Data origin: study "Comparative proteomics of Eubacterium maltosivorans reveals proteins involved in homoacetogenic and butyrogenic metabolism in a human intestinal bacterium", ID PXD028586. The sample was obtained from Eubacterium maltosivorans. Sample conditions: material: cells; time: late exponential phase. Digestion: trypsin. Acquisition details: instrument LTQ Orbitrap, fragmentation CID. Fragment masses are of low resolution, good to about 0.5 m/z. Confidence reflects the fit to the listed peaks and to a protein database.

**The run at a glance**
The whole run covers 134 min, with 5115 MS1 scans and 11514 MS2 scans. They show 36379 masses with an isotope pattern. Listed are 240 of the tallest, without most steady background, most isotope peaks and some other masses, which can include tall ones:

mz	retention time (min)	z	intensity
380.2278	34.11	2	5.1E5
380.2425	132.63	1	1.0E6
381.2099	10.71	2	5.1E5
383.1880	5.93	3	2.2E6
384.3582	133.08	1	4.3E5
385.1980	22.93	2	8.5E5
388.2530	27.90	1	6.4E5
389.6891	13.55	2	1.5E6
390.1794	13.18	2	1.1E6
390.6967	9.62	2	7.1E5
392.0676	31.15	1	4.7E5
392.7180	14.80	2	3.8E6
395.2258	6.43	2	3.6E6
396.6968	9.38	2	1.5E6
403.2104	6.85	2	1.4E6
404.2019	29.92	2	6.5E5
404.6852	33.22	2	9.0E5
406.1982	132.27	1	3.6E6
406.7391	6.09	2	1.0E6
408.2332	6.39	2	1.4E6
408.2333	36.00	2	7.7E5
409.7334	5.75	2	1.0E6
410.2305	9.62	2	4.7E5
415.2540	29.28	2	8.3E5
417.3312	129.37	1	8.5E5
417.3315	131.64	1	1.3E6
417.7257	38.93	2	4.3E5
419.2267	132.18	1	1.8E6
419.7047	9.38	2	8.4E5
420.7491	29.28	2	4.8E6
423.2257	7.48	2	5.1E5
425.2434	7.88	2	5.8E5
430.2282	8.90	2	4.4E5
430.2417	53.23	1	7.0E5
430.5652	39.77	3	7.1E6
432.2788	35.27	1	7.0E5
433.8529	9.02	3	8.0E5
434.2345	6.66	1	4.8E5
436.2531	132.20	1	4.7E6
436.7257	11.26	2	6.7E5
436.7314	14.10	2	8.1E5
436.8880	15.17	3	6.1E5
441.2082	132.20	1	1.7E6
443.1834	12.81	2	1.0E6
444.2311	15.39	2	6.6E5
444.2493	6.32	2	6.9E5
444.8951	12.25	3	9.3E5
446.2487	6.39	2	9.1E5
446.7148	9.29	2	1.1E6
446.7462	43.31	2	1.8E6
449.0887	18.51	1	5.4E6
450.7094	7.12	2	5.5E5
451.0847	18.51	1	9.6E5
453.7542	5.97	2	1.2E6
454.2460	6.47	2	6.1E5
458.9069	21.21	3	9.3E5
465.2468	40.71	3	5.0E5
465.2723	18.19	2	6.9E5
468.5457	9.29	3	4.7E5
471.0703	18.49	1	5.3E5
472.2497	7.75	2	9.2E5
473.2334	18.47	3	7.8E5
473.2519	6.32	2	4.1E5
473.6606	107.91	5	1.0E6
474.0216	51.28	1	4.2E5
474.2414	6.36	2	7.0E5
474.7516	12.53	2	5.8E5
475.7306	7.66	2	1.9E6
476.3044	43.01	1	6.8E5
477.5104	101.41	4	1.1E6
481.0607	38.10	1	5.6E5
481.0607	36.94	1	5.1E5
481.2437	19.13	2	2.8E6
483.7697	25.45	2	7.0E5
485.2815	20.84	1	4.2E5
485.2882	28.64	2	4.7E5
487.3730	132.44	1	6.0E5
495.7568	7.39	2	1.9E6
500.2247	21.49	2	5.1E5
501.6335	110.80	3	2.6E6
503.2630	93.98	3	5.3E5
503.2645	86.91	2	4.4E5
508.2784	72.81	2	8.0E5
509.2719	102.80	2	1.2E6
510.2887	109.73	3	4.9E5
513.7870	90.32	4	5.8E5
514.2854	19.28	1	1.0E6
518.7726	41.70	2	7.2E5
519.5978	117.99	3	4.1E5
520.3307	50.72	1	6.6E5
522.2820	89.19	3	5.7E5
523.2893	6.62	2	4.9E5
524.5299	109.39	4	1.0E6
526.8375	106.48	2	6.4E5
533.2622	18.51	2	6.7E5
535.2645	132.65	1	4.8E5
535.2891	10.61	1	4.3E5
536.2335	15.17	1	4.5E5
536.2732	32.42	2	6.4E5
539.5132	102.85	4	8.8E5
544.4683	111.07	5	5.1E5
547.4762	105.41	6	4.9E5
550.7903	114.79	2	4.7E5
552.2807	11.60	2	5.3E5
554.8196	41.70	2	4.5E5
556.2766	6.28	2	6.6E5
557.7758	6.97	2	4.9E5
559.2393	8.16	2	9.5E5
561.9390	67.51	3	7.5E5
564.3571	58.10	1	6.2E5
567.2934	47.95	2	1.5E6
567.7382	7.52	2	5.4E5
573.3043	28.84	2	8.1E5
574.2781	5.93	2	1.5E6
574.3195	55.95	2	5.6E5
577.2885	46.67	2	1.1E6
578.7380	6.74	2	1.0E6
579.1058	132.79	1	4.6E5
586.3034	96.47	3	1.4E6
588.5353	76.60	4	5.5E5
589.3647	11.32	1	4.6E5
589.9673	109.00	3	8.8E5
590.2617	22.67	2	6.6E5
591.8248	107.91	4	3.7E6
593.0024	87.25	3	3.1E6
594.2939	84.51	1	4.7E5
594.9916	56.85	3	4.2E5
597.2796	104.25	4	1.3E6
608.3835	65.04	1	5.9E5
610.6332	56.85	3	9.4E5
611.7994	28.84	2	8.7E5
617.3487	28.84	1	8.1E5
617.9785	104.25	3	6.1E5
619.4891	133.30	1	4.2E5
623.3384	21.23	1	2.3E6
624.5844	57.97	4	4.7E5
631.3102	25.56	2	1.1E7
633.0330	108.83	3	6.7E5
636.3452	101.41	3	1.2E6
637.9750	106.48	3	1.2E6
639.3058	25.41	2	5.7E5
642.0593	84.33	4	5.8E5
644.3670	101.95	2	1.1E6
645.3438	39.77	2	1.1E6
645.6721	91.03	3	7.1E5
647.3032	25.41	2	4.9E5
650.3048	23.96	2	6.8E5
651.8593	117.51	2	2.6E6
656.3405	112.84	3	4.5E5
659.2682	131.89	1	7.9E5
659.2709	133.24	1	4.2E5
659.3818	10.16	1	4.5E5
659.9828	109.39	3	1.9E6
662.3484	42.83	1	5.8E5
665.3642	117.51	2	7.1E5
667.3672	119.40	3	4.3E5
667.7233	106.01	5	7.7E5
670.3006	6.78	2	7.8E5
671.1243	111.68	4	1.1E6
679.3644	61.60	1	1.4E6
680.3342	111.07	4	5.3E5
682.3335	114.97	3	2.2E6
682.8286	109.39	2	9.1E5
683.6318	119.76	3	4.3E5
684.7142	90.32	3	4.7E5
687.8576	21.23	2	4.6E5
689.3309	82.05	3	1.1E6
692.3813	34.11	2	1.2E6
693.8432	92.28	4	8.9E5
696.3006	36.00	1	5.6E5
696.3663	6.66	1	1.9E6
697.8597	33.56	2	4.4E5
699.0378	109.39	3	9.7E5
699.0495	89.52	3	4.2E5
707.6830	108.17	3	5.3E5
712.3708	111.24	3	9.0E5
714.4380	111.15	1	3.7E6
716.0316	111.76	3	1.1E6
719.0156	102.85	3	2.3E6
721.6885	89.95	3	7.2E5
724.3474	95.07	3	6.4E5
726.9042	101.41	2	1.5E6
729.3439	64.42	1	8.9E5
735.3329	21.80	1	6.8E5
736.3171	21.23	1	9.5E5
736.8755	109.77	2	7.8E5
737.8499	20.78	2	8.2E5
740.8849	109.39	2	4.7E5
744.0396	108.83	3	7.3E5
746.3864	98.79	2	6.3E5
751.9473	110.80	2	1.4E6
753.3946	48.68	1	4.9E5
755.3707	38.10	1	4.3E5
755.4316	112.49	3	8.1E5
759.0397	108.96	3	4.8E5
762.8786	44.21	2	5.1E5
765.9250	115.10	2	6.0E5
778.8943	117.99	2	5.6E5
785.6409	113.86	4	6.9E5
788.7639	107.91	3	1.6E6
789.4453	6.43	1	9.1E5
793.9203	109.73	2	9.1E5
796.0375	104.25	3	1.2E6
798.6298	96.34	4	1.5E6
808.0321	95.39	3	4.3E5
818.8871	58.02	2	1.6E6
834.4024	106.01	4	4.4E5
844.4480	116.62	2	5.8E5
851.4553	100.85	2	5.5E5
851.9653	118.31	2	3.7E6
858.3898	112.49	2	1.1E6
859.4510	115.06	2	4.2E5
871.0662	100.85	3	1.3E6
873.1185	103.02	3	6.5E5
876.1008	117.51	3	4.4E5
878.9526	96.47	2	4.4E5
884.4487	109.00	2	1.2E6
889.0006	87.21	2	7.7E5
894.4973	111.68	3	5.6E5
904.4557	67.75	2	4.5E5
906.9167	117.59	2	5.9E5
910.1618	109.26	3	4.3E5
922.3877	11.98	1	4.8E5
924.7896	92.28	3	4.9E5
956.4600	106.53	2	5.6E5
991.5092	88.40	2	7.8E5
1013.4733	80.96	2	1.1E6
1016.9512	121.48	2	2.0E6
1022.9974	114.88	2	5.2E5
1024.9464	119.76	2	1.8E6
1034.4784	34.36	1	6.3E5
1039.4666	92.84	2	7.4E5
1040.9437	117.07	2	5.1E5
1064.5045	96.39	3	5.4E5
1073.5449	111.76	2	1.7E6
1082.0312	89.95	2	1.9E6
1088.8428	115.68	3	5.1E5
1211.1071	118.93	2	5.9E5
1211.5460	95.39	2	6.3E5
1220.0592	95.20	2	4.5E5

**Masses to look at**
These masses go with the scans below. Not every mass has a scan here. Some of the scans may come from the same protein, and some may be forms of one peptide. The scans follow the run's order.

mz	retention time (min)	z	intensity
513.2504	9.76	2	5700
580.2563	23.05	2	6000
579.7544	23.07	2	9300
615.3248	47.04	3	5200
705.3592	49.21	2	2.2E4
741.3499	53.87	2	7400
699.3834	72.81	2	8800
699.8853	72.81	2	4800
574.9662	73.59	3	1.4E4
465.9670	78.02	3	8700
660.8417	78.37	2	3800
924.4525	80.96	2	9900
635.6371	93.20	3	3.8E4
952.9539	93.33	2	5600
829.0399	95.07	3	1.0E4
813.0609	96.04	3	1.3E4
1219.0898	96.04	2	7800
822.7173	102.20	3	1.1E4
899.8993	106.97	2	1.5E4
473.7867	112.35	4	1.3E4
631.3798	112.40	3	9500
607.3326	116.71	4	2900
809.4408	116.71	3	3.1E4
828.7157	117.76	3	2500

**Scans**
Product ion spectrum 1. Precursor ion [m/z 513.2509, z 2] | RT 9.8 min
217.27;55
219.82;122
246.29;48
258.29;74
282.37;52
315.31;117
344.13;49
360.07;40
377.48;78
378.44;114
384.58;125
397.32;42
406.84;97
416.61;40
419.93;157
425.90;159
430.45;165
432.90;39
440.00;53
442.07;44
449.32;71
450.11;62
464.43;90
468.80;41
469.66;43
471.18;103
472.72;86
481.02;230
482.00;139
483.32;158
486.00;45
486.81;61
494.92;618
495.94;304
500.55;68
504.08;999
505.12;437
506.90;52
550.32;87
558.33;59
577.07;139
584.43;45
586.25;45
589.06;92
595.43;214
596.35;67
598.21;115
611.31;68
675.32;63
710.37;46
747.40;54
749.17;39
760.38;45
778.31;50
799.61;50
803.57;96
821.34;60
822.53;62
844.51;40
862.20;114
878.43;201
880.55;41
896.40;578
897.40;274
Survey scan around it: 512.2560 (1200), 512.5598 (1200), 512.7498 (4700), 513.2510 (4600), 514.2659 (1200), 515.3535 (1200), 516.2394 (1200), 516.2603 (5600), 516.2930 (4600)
Identified fragments: 258.29 y2-H2O, 315.31 b3, 377.48 y3, 430.45 b4, 483.32 b5-H2O, 504.08 parent-H2O^2+, 595.43 y5, 596.35 y5 13C, 710.37 y6, 822.53 y7-NH3, 878.43 b8, 896.40 y8, 897.40 y8 13C
Call: KGEDAFTEK at M+1 - 0.99
Source protein: Amino acid ABC transporter substrate-binding protein (CPZ25_001720, A0A4P9C3Y4)

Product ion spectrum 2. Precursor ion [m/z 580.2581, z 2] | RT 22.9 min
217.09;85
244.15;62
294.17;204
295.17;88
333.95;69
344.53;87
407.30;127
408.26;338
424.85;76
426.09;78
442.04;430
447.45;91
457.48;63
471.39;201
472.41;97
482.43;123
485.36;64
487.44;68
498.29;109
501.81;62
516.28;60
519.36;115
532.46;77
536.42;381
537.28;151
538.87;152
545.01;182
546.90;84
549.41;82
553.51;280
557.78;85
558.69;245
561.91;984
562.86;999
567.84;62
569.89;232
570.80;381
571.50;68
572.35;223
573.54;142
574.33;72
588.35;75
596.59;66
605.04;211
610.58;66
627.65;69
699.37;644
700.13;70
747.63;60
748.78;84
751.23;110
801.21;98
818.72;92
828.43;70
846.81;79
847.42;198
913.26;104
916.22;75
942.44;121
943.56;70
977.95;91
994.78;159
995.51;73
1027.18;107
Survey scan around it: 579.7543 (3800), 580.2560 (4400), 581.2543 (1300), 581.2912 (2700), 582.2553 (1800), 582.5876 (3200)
Identified fragments: 217.09 b2, 294.17 y2, 408.26 y3, 536.42 y4, 537.28 y4 13C, 570.80 parent-H2O^2+, 699.37 y5, 751.23 b6, 828.43 y6, 847.42 b7-H2O, 942.44 y7, 943.56 y7 13C, 995.51 b8-NH3
Call: ESNEYQNFK at M+1 - 0.99
Source protein: UPF0342 protein CPZ25_008915 (CPZ25_008915, A0A4P9C9M3)

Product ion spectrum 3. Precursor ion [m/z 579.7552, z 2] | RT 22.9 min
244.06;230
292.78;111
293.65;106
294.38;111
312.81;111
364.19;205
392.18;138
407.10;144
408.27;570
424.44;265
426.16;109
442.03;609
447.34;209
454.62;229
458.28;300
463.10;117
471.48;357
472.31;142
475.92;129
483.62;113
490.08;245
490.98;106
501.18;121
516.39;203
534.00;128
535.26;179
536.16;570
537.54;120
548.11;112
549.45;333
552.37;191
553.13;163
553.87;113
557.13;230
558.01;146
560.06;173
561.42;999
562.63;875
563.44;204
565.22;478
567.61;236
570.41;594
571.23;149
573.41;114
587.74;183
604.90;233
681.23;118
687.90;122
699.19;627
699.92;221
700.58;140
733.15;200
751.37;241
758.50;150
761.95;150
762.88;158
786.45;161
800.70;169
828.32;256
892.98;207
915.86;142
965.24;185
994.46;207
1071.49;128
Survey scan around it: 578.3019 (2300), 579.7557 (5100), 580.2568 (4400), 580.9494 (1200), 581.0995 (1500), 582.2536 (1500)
Identified fragments: 408.27 y3, 442.03 b4-H2O, 471.48 y7^2+, 536.16 y4, 570.41 parent-H2O^2+, 699.19 y5, 733.15 b6-H2O, 751.37 b6, 828.32 y6
Call: ESNEYQNFK - 0.99
Source protein: UPF0342 protein CPZ25_008915 (CPZ25_008915, A0A4P9C9M3)

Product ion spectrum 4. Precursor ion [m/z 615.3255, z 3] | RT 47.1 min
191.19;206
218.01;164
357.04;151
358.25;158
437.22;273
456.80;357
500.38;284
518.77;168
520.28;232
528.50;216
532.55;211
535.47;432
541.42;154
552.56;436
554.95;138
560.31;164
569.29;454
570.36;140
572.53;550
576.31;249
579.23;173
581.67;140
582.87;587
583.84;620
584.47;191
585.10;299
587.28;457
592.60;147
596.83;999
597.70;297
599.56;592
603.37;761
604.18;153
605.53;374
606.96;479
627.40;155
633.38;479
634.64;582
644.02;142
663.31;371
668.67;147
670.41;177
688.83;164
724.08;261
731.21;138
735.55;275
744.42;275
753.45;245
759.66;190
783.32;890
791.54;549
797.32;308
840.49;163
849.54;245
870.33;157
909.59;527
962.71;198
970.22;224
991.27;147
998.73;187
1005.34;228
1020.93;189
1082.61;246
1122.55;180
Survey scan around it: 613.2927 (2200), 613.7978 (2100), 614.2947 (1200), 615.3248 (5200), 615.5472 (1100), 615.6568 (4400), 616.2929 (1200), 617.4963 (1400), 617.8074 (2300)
Identified fragments: none
Call: unknown

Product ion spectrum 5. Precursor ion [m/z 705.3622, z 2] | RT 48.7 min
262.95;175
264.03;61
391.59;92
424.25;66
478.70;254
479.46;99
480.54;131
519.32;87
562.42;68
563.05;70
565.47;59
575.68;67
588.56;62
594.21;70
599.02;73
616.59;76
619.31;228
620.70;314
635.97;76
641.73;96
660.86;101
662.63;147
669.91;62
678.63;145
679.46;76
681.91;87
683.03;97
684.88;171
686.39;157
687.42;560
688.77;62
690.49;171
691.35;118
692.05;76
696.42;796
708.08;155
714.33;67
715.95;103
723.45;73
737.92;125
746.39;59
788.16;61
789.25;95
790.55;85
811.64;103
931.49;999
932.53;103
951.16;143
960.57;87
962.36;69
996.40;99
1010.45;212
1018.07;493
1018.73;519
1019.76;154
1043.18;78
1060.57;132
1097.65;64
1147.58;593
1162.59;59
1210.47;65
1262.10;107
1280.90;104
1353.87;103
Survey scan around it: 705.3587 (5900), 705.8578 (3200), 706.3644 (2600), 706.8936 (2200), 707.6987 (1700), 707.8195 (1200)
Identified fragments: 262.95 b2, 519.32 y5, 565.47 y11-H2O^2+, 620.70 y6, 696.42 parent-H2O^2+, 790.55 b7, 931.49 y9, 932.53 y9 13C, 1018.73 y10, 1019.76 y10 13C, 1147.58 y11, 1162.59 b11
Call: VYESPDVTGTLTK - 0.99
Source protein: Xylulose kinase (xylB, A0A4P9C8U1)

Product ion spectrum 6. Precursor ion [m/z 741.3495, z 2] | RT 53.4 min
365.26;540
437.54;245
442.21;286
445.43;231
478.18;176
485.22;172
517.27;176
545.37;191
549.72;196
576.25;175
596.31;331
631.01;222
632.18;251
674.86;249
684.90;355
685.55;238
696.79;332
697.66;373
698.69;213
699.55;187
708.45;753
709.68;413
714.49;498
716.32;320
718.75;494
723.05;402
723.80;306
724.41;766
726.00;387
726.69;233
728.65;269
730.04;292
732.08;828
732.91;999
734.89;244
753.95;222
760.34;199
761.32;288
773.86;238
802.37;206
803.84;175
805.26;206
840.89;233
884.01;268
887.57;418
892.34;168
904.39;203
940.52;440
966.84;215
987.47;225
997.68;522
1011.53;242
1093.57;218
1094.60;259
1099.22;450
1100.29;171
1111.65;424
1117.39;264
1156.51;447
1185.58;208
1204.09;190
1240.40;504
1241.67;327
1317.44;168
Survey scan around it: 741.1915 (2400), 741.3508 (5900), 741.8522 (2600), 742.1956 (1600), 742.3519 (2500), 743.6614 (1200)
Identified fragments: 365.26 y3, 485.22 b4, 684.90 y12^2+, 708.45 y6, 732.08 parent-H2O^2+, 940.52 y8, 987.47 b9-NH3, 997.68 y9, 1093.57 y10-H2O, 1094.60 y10-NH3, 1111.65 y10
Call: LQENGTMTEISMK - 0.99
Source protein: Amino acid ABC transporter substrate-binding protein (CPZ25_001720, A0A4P9C3Y4)

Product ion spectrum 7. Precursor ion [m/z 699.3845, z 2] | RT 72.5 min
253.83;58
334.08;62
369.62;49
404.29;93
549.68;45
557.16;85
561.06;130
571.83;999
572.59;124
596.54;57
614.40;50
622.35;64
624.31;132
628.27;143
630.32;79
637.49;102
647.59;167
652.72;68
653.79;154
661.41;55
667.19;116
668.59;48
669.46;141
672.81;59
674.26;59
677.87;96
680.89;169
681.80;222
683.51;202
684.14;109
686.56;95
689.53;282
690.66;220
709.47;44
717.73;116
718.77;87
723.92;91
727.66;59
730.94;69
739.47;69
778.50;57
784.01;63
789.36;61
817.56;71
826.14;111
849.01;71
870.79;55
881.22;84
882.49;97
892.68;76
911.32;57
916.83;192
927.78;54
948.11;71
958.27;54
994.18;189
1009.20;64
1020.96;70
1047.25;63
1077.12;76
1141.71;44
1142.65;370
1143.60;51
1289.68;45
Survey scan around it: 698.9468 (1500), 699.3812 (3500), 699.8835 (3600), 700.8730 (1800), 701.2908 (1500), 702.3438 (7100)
Identified fragments: 404.29 y3, 571.83 y10^2+, 596.54 b6, 628.27 y11^2+, 689.53 y6, 709.47 b7, 1142.65 y10, 1143.60 y10 13C
Call: AALPENITAIEQK - 0.99
Source protein: Bifunctional protein GlmU (glmU, A0A4P9C7J8)

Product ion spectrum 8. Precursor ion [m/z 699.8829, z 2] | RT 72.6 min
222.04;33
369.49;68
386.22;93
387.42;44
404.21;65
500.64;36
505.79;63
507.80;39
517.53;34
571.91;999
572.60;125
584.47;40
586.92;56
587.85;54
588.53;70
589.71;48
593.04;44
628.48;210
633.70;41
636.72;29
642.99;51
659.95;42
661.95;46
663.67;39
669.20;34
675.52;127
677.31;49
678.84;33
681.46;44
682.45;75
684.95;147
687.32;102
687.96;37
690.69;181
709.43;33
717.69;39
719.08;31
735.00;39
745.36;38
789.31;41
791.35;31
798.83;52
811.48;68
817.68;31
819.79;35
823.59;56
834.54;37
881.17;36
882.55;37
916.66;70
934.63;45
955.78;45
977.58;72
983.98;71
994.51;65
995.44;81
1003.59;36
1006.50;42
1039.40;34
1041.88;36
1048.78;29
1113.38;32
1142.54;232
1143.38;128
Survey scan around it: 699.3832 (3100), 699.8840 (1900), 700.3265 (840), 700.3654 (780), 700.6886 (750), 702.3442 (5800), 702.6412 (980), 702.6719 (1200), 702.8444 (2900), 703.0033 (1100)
Identified fragments: 386.22 y3-H2O, 404.21 y3, 571.91 y10^2+, 628.48 y11^2+, 690.69 parent-H2O^2+, 709.43 b7, 977.58 b10-NH3, 994.51 b10, 1142.54 y10, 1143.38 y10 13C
Call: AALPENITAIEQK at M+1 - 0.99
Source protein: Bifunctional protein GlmU (glmU, A0A4P9C7J8)

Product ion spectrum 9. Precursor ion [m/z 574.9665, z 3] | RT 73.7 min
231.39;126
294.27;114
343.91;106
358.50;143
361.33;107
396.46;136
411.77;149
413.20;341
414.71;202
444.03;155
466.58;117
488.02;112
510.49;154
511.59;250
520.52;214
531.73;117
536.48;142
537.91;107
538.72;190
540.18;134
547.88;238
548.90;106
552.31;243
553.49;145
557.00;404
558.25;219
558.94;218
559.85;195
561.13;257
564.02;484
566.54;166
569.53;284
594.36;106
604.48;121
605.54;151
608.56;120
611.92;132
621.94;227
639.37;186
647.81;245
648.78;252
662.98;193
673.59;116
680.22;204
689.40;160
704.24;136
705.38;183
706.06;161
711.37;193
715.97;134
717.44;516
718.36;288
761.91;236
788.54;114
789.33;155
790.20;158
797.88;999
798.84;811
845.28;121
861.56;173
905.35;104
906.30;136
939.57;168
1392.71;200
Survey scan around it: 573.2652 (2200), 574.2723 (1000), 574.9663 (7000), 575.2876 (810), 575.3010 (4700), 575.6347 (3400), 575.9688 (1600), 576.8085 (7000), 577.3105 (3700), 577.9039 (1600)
Identified fragments: 361.33 y3, 413.20 b4-NH3, 488.02 y8^2+, 538.72 y9^2+, 604.48 y5, 608.56 b11-H2O^2+, 611.92 y10^2+, 647.81 y11^2+, 717.44 y6, 718.36 y6 13C, 797.88 y14^2+
Call: KGEDAFTEKLNETLK - 0.99
Source protein: Amino acid ABC transporter substrate-binding protein (CPZ25_001720, A0A4P9C3Y4)

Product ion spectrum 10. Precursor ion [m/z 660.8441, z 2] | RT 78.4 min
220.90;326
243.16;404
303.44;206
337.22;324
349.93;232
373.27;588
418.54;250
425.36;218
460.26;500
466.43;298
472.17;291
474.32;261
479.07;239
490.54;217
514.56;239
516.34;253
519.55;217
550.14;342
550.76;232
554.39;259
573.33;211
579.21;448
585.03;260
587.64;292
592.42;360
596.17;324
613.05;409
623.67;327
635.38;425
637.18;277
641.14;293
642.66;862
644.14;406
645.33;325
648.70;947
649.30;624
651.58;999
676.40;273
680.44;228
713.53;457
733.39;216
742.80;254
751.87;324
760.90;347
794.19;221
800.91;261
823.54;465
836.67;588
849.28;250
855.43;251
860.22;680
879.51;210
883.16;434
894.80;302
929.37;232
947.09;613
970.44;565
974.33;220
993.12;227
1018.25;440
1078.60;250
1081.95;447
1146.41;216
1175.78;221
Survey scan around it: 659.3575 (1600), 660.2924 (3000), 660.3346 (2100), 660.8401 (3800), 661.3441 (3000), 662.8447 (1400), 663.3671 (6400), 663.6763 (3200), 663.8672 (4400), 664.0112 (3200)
Identified fragments: 243.16 b2, 418.54 y7^2+, 579.21 y5, 613.05 b5, 651.58 parent-H2O^2+, 855.43 b7, 1018.25 b8, 1078.60 y9, 1146.41 b10
Call: IEELQEIYGAR - 0.99
Source protein: Probable nicotinate-nucleotide adenylyltransferase (nadD, A0A4P9C452)

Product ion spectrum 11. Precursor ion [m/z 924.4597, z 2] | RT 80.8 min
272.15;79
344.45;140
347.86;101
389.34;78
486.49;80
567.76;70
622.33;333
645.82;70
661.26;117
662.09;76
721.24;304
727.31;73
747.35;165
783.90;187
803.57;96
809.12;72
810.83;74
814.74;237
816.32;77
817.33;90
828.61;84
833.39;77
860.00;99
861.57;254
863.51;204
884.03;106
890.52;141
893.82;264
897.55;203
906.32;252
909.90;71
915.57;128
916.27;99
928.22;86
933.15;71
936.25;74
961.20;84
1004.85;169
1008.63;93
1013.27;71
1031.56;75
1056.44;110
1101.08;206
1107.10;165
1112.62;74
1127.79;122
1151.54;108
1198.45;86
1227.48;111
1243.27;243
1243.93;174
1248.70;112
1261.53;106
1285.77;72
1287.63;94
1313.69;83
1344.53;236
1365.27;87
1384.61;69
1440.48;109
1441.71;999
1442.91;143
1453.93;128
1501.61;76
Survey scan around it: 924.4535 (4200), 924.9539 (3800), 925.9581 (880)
Identified fragments: 389.34 b4-H2O, 622.33 y12^2+, 721.24 y14^2+, 817.33 b8 or y8, 915.57 parent-H2O^2+, 916.27 b9, 1344.53 y13, 1384.61 b14-NH3, 1441.71 y14, 1442.91 y14 13C
Call: VGSYPTPDVDDIAAVNSK - 0.90
Source protein: Bifunctional protein GlmU (glmU, A0A4P9C7J8)

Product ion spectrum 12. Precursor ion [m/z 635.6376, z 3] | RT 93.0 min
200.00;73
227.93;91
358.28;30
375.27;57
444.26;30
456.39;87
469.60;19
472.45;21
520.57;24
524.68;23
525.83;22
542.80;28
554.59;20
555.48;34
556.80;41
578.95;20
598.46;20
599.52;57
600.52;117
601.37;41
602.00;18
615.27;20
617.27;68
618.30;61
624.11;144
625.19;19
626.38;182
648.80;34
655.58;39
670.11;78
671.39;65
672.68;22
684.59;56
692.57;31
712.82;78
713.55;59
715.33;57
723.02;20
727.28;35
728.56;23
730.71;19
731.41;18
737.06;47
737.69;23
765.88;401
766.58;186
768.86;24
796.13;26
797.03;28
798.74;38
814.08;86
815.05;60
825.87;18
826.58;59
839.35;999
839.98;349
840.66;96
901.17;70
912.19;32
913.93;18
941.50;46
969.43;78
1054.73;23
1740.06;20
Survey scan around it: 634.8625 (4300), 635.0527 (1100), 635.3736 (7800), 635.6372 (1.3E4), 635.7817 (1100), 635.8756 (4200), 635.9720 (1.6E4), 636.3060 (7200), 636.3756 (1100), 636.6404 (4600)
Identified fragments: 200.00 a2, 227.93 b2, 358.28 b3-NH3, 375.27 b3, 684.59 y11^2+, 765.88 y12^2+, 839.35 y13^2+
Call: NLFYSDDLEYDKINR - 0.90
Source protein: Xylulose kinase (xylB, A0A4P9C8U1)

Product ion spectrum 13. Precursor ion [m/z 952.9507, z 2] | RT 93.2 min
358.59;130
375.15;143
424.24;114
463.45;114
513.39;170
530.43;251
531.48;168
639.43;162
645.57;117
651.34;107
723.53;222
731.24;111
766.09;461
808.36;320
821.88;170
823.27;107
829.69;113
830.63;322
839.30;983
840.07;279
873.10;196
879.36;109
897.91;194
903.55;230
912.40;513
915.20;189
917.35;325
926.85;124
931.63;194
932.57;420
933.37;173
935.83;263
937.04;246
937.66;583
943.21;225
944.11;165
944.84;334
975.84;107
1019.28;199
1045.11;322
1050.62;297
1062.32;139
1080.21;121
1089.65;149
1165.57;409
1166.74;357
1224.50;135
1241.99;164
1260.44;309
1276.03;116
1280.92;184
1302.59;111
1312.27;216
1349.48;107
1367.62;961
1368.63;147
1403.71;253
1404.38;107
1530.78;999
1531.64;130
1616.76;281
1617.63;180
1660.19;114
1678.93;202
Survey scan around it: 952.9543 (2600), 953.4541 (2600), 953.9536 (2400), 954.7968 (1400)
The same neutral mass as scan 12, in a different charge state and at about the same time. The peaks in common include that scan's b3, y12^2+ and y13^2+.
Identified fragments: 375.15 b3, 513.39 y4-NH3, 530.43 y4, 645.57 y5, 766.09 y12^2+, 808.36 y6, 830.63 y13-H2O^2+, 839.30 y13^2+, 937.66 y7, 944.84 parent-NH3^2+, 1050.62 y8, 1165.57 y9, 1166.74 y9 13C, 1260.44 b10, 1367.62 y11, 1368.63 y11 13C, 1530.78 y12, 1531.64 y12 13C, 1616.76 b13, 1617.63 b13 13C
Call: NLFYSDDLEYDKINR - 0.99
Source protein: Xylulose kinase (xylB, A0A4P9C8U1)

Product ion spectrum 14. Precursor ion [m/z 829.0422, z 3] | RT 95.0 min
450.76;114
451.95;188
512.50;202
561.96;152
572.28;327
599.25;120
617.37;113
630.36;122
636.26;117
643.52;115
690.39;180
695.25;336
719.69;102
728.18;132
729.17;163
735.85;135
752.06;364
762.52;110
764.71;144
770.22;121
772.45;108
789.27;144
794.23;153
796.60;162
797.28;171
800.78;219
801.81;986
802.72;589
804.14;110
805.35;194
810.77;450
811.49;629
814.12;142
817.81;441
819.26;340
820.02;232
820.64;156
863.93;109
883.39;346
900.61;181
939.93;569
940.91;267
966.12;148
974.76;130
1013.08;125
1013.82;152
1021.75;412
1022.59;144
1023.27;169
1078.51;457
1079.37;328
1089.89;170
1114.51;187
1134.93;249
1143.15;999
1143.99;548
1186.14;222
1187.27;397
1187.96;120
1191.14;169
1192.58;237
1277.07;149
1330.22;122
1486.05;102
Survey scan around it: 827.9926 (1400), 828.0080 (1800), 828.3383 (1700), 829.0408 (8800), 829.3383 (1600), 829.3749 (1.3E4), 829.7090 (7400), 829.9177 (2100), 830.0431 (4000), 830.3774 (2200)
Identified fragments: 512.50 y4, 572.28 y10^2+, 695.25 y12^2+, 729.17 b12^2+, 752.06 y13^2+, 772.45 y6, 801.81 y14^2+, 883.39 y15^2+, 900.61 y8, 939.93 y16^2+, 1021.75 y17^2+, 1078.51 y18^2+, 1143.15 y19^2+
Call: LSENYNYVIMDNEAGMEHISR - 0.99
Source protein: Carbon monoxide dehydrogenase (CPZ25_018675, A0A4P9CET5)

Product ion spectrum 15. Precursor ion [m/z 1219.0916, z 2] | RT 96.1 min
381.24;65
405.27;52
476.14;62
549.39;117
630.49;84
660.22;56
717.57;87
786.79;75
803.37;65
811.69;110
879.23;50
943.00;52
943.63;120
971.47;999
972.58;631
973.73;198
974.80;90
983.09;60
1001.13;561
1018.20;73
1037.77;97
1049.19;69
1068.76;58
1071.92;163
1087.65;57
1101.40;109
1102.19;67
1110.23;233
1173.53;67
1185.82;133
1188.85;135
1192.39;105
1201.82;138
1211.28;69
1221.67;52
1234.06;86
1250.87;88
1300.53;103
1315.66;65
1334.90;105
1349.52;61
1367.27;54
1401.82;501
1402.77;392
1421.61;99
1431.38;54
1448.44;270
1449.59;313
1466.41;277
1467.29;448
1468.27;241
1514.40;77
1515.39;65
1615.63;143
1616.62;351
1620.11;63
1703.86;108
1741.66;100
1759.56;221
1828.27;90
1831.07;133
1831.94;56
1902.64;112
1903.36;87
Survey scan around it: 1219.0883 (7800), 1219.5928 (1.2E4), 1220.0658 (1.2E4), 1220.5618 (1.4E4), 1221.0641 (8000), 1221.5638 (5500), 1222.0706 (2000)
Identified fragments: 630.49 y6, 660.22 b7-H2O, 971.47 y9, 972.58 y9 13C, 1001.13 y20^2+, 1185.82 y11, 1300.53 y12, 1349.52 b14-H2O, 1401.82 y13, 1402.77 y13 13C, 1448.44 b15-H2O, 1466.41 b15, 1615.63 y15, 1759.56 y17, 1831.07 y18, 1831.94 y18 13C
Call: EGSYVAAGSTITDDVPEDTLAVAR - 0.90
Source protein: Bifunctional protein GlmU (glmU, A0A4P9C7J8)

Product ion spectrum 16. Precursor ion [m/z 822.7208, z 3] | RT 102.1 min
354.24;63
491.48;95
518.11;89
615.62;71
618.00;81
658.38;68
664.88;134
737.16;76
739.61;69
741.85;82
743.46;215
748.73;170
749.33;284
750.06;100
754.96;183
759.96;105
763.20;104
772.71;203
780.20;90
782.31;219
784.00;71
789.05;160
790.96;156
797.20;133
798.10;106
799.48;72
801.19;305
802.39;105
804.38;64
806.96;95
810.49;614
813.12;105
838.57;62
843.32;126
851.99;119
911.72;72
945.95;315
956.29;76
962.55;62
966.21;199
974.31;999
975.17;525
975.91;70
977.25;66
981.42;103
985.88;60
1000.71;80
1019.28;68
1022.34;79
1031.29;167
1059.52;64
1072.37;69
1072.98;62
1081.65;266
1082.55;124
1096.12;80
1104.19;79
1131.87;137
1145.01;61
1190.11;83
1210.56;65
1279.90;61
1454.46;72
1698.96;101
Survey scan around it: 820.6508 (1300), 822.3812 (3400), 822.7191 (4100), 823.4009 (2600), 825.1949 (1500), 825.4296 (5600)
Identified fragments: 518.11 b5, 658.38 b7-H2O, 737.16 b15^2+, 749.33 y6, 763.20 b8, 772.71 y13^2+, 851.99 y15^2+, 945.95 y17^2+, 974.31 y18^2+, 1031.29 y19^2+, 1081.65 y20^2+, 1096.12 b21^2+, 1131.87 y21^2+, 1210.56 y10-NH3
Call: AMTTIGTSGTVFAYADEPMMDKK at M+1 - 0.90
Source protein: Xylulose kinase (xylB, A0A4P9C8U1)

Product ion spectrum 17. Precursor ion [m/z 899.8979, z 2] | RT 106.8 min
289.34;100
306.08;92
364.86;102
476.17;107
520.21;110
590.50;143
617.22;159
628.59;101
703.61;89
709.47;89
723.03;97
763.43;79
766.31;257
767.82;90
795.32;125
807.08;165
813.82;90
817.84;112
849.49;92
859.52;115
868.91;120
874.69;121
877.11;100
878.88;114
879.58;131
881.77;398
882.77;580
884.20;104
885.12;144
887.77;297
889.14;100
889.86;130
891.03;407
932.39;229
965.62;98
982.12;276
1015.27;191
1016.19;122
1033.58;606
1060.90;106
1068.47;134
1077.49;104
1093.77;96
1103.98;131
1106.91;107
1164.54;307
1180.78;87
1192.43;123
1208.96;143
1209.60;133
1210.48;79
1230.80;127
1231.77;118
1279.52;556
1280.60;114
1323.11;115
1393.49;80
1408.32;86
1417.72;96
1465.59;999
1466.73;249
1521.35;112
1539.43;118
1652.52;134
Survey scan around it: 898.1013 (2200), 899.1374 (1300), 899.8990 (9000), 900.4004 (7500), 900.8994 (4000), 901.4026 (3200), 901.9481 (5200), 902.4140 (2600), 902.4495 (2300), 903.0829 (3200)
Identified fragments: 306.08 a2, 476.17 y4, 520.21 b4, 590.50 y5, 617.22 b5-H2O, 703.61 y6, 766.31 b6, 807.08 y14^2+, 891.03 parent-H2O^2+, 932.39 y8, 1033.58 y9, 1164.54 y10, 1192.43 b10-NH3, 1209.60 b10, 1210.48 b10 13C, 1279.52 y11, 1280.60 y11 13C, 1393.49 b12-NH3, 1465.59 y13, 1466.73 y13 13C, 1539.43 b13, 1652.52 b14
Call: WFGEDMTDNINSEIK - 0.99
Source protein: Amino acid ABC transporter substrate-binding protein (CPZ25_001720, A0A4P9C3Y4)

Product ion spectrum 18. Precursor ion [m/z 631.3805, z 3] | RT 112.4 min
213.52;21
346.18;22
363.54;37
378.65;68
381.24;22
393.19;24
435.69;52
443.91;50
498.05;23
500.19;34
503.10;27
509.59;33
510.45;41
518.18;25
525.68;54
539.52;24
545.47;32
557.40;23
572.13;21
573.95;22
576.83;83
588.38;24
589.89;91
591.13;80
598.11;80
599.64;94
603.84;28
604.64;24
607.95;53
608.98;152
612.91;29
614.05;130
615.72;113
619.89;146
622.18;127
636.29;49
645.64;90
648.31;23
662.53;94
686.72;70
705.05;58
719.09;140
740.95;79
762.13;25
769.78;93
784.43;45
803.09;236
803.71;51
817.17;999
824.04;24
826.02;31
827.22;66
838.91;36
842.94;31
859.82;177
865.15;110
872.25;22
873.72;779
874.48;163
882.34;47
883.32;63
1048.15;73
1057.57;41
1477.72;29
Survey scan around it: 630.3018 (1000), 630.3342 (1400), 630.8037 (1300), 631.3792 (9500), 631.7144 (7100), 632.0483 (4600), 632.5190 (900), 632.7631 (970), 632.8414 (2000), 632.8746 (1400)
Identified fragments: 576.83 b15-H2O^3+, 598.11 y10^2+, 662.53 b11^2+ or y11^2+, 719.09 b12^2+, 803.09 y14-H2O^2+, 817.17 b14^2+, 873.72 b15^2+
Call: IRDLAEELNLRIPVIK - 0.99
Source protein: Carbon monoxide dehydrogenase (CPZ25_018675, A0A4P9CET5)

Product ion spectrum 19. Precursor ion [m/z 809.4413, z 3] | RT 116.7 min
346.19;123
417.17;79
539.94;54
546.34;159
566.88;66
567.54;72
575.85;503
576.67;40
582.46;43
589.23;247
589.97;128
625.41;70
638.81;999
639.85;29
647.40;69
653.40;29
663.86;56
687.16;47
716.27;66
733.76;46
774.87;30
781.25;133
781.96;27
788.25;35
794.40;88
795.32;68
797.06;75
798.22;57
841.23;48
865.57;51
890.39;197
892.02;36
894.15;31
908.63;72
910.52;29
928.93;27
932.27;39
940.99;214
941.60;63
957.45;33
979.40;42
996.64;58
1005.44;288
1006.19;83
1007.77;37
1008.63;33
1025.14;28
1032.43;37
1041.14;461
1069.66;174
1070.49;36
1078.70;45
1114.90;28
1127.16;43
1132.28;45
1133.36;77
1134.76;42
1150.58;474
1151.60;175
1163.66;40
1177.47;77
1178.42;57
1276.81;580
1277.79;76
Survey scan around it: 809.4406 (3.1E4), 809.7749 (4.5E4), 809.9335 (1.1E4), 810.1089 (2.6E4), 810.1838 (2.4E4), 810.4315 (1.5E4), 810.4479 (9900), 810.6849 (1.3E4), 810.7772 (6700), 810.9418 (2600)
Identified fragments: 346.19 y3, 417.17 y4, 546.34 y5, 575.85 y11^2+, 589.23 b11^2+, 625.41 y12^2+, 638.81 b12^2+, 647.40 y6, 781.25 b15^2+, 794.40 y7, 865.57 y8, 890.39 b17^2+, 940.99 b18^2+, 1005.44 b19^2+, 1041.14 b20^2+, 1069.66 b21^2+, 1150.58 y11, 1151.60 y11 13C, 1276.81 b12, 1277.79 b12 13C
Call: VVAPEKLDLVLVPGMAFTEAGNR - 0.99
Source protein: 5-formyltetrahydrofolate cyclo-ligase (CPZ25_016630, A0A4P9CB88)

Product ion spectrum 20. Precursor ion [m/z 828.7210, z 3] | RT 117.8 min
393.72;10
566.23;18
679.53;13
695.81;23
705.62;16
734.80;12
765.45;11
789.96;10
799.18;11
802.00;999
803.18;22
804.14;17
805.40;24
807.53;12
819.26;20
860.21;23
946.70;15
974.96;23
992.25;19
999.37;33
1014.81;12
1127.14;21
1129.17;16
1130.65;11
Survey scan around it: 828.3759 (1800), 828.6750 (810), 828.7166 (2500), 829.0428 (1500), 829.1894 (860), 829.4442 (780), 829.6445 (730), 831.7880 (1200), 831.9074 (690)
Identified fragments: none
Call: none found

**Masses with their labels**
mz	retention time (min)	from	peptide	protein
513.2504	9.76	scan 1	KGEDAFTEK at M+1	Amino acid ABC transporter substrate-binding protein (A0A4P9C3Y4)
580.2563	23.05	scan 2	ESNEYQNFK at M+1	UPF0342 protein CPZ25_008915 (A0A4P9C9M3)
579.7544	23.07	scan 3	ESNEYQNFK	UPF0342 protein CPZ25_008915 (A0A4P9C9M3)
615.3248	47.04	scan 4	no label	-
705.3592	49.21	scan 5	VYESPDVTGTLTK	xylB
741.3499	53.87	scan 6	LQENGTMTEISMK	Amino acid ABC transporter substrate-binding protein (A0A4P9C3Y4)
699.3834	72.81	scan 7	AALPENITAIEQK	glmU
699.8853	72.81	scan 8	AALPENITAIEQK at M+1	glmU
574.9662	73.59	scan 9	KGEDAFTEKLNETLK	Amino acid ABC transporter substrate-binding protein (A0A4P9C3Y4)
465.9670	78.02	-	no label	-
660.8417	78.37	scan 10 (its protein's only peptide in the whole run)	IEELQEIYGAR	nadD (rests on one peptide)
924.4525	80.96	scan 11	VGSYPTPDVDDIAAVNSK	glmU
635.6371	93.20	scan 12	NLFYSDDLEYDKINR	xylB
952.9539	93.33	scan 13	NLFYSDDLEYDKINR	xylB
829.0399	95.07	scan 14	LSENYNYVIMDNEAGMEHISR	Carbon monoxide dehydrogenase (A0A4P9CET5)
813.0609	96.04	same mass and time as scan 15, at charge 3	EGSYVAAGSTITDDVPEDTLAVAR	glmU
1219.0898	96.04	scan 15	EGSYVAAGSTITDDVPEDTLAVAR	glmU
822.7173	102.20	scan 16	AMTTIGTSGTVFAYADEPMMDKK at M+1	xylB
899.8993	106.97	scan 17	WFGEDMTDNINSEIK	Amino acid ABC transporter substrate-binding protein (A0A4P9C3Y4)
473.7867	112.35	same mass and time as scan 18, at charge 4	IRDLAEELNLRIPVIK	Carbon monoxide dehydrogenase (A0A4P9CET5)
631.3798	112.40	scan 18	IRDLAEELNLRIPVIK	Carbon monoxide dehydrogenase (A0A4P9CET5)
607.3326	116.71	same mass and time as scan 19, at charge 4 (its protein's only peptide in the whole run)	VVAPEKLDLVLVPGMAFTEAGNR	5-formyltetrahydrofolate cyclo-ligase (A0A4P9CB88) (rests on one peptide)
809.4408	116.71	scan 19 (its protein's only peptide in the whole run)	VVAPEKLDLVLVPGMAFTEAGNR	5-formyltetrahydrofolate cyclo-ligase (A0A4P9CB88) (rests on one peptide)
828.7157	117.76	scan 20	no label	-

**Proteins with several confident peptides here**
- Scans 1, 6, 9 and 17: 4 peptides of Amino acid ABC transporter substrate-binding protein (CPZ25_001720, A0A4P9C3Y4). These scans cover residues 233-247 and 249-276 of its 279 residues.
- Scans 5, 12, 13 and 16: 3 peptides of Xylulose kinase (xylB, A0A4P9C8U1). These scans cover residues 208-220, 256-278 and 310-324 of its 501 residues.
- Scans 7, 8, 11 and 15: 3 peptides of Bifunctional protein GlmU (glmU, A0A4P9C7J8). These scans cover residues 62-74, 212-229 and 416-439 of its 460 residues.
- Scans 14 and 18: 2 peptides of Carbon monoxide dehydrogenase (CPZ25_018675, A0A4P9CET5). These scans cover residues 126-146 and 172-187 of its 256 residues.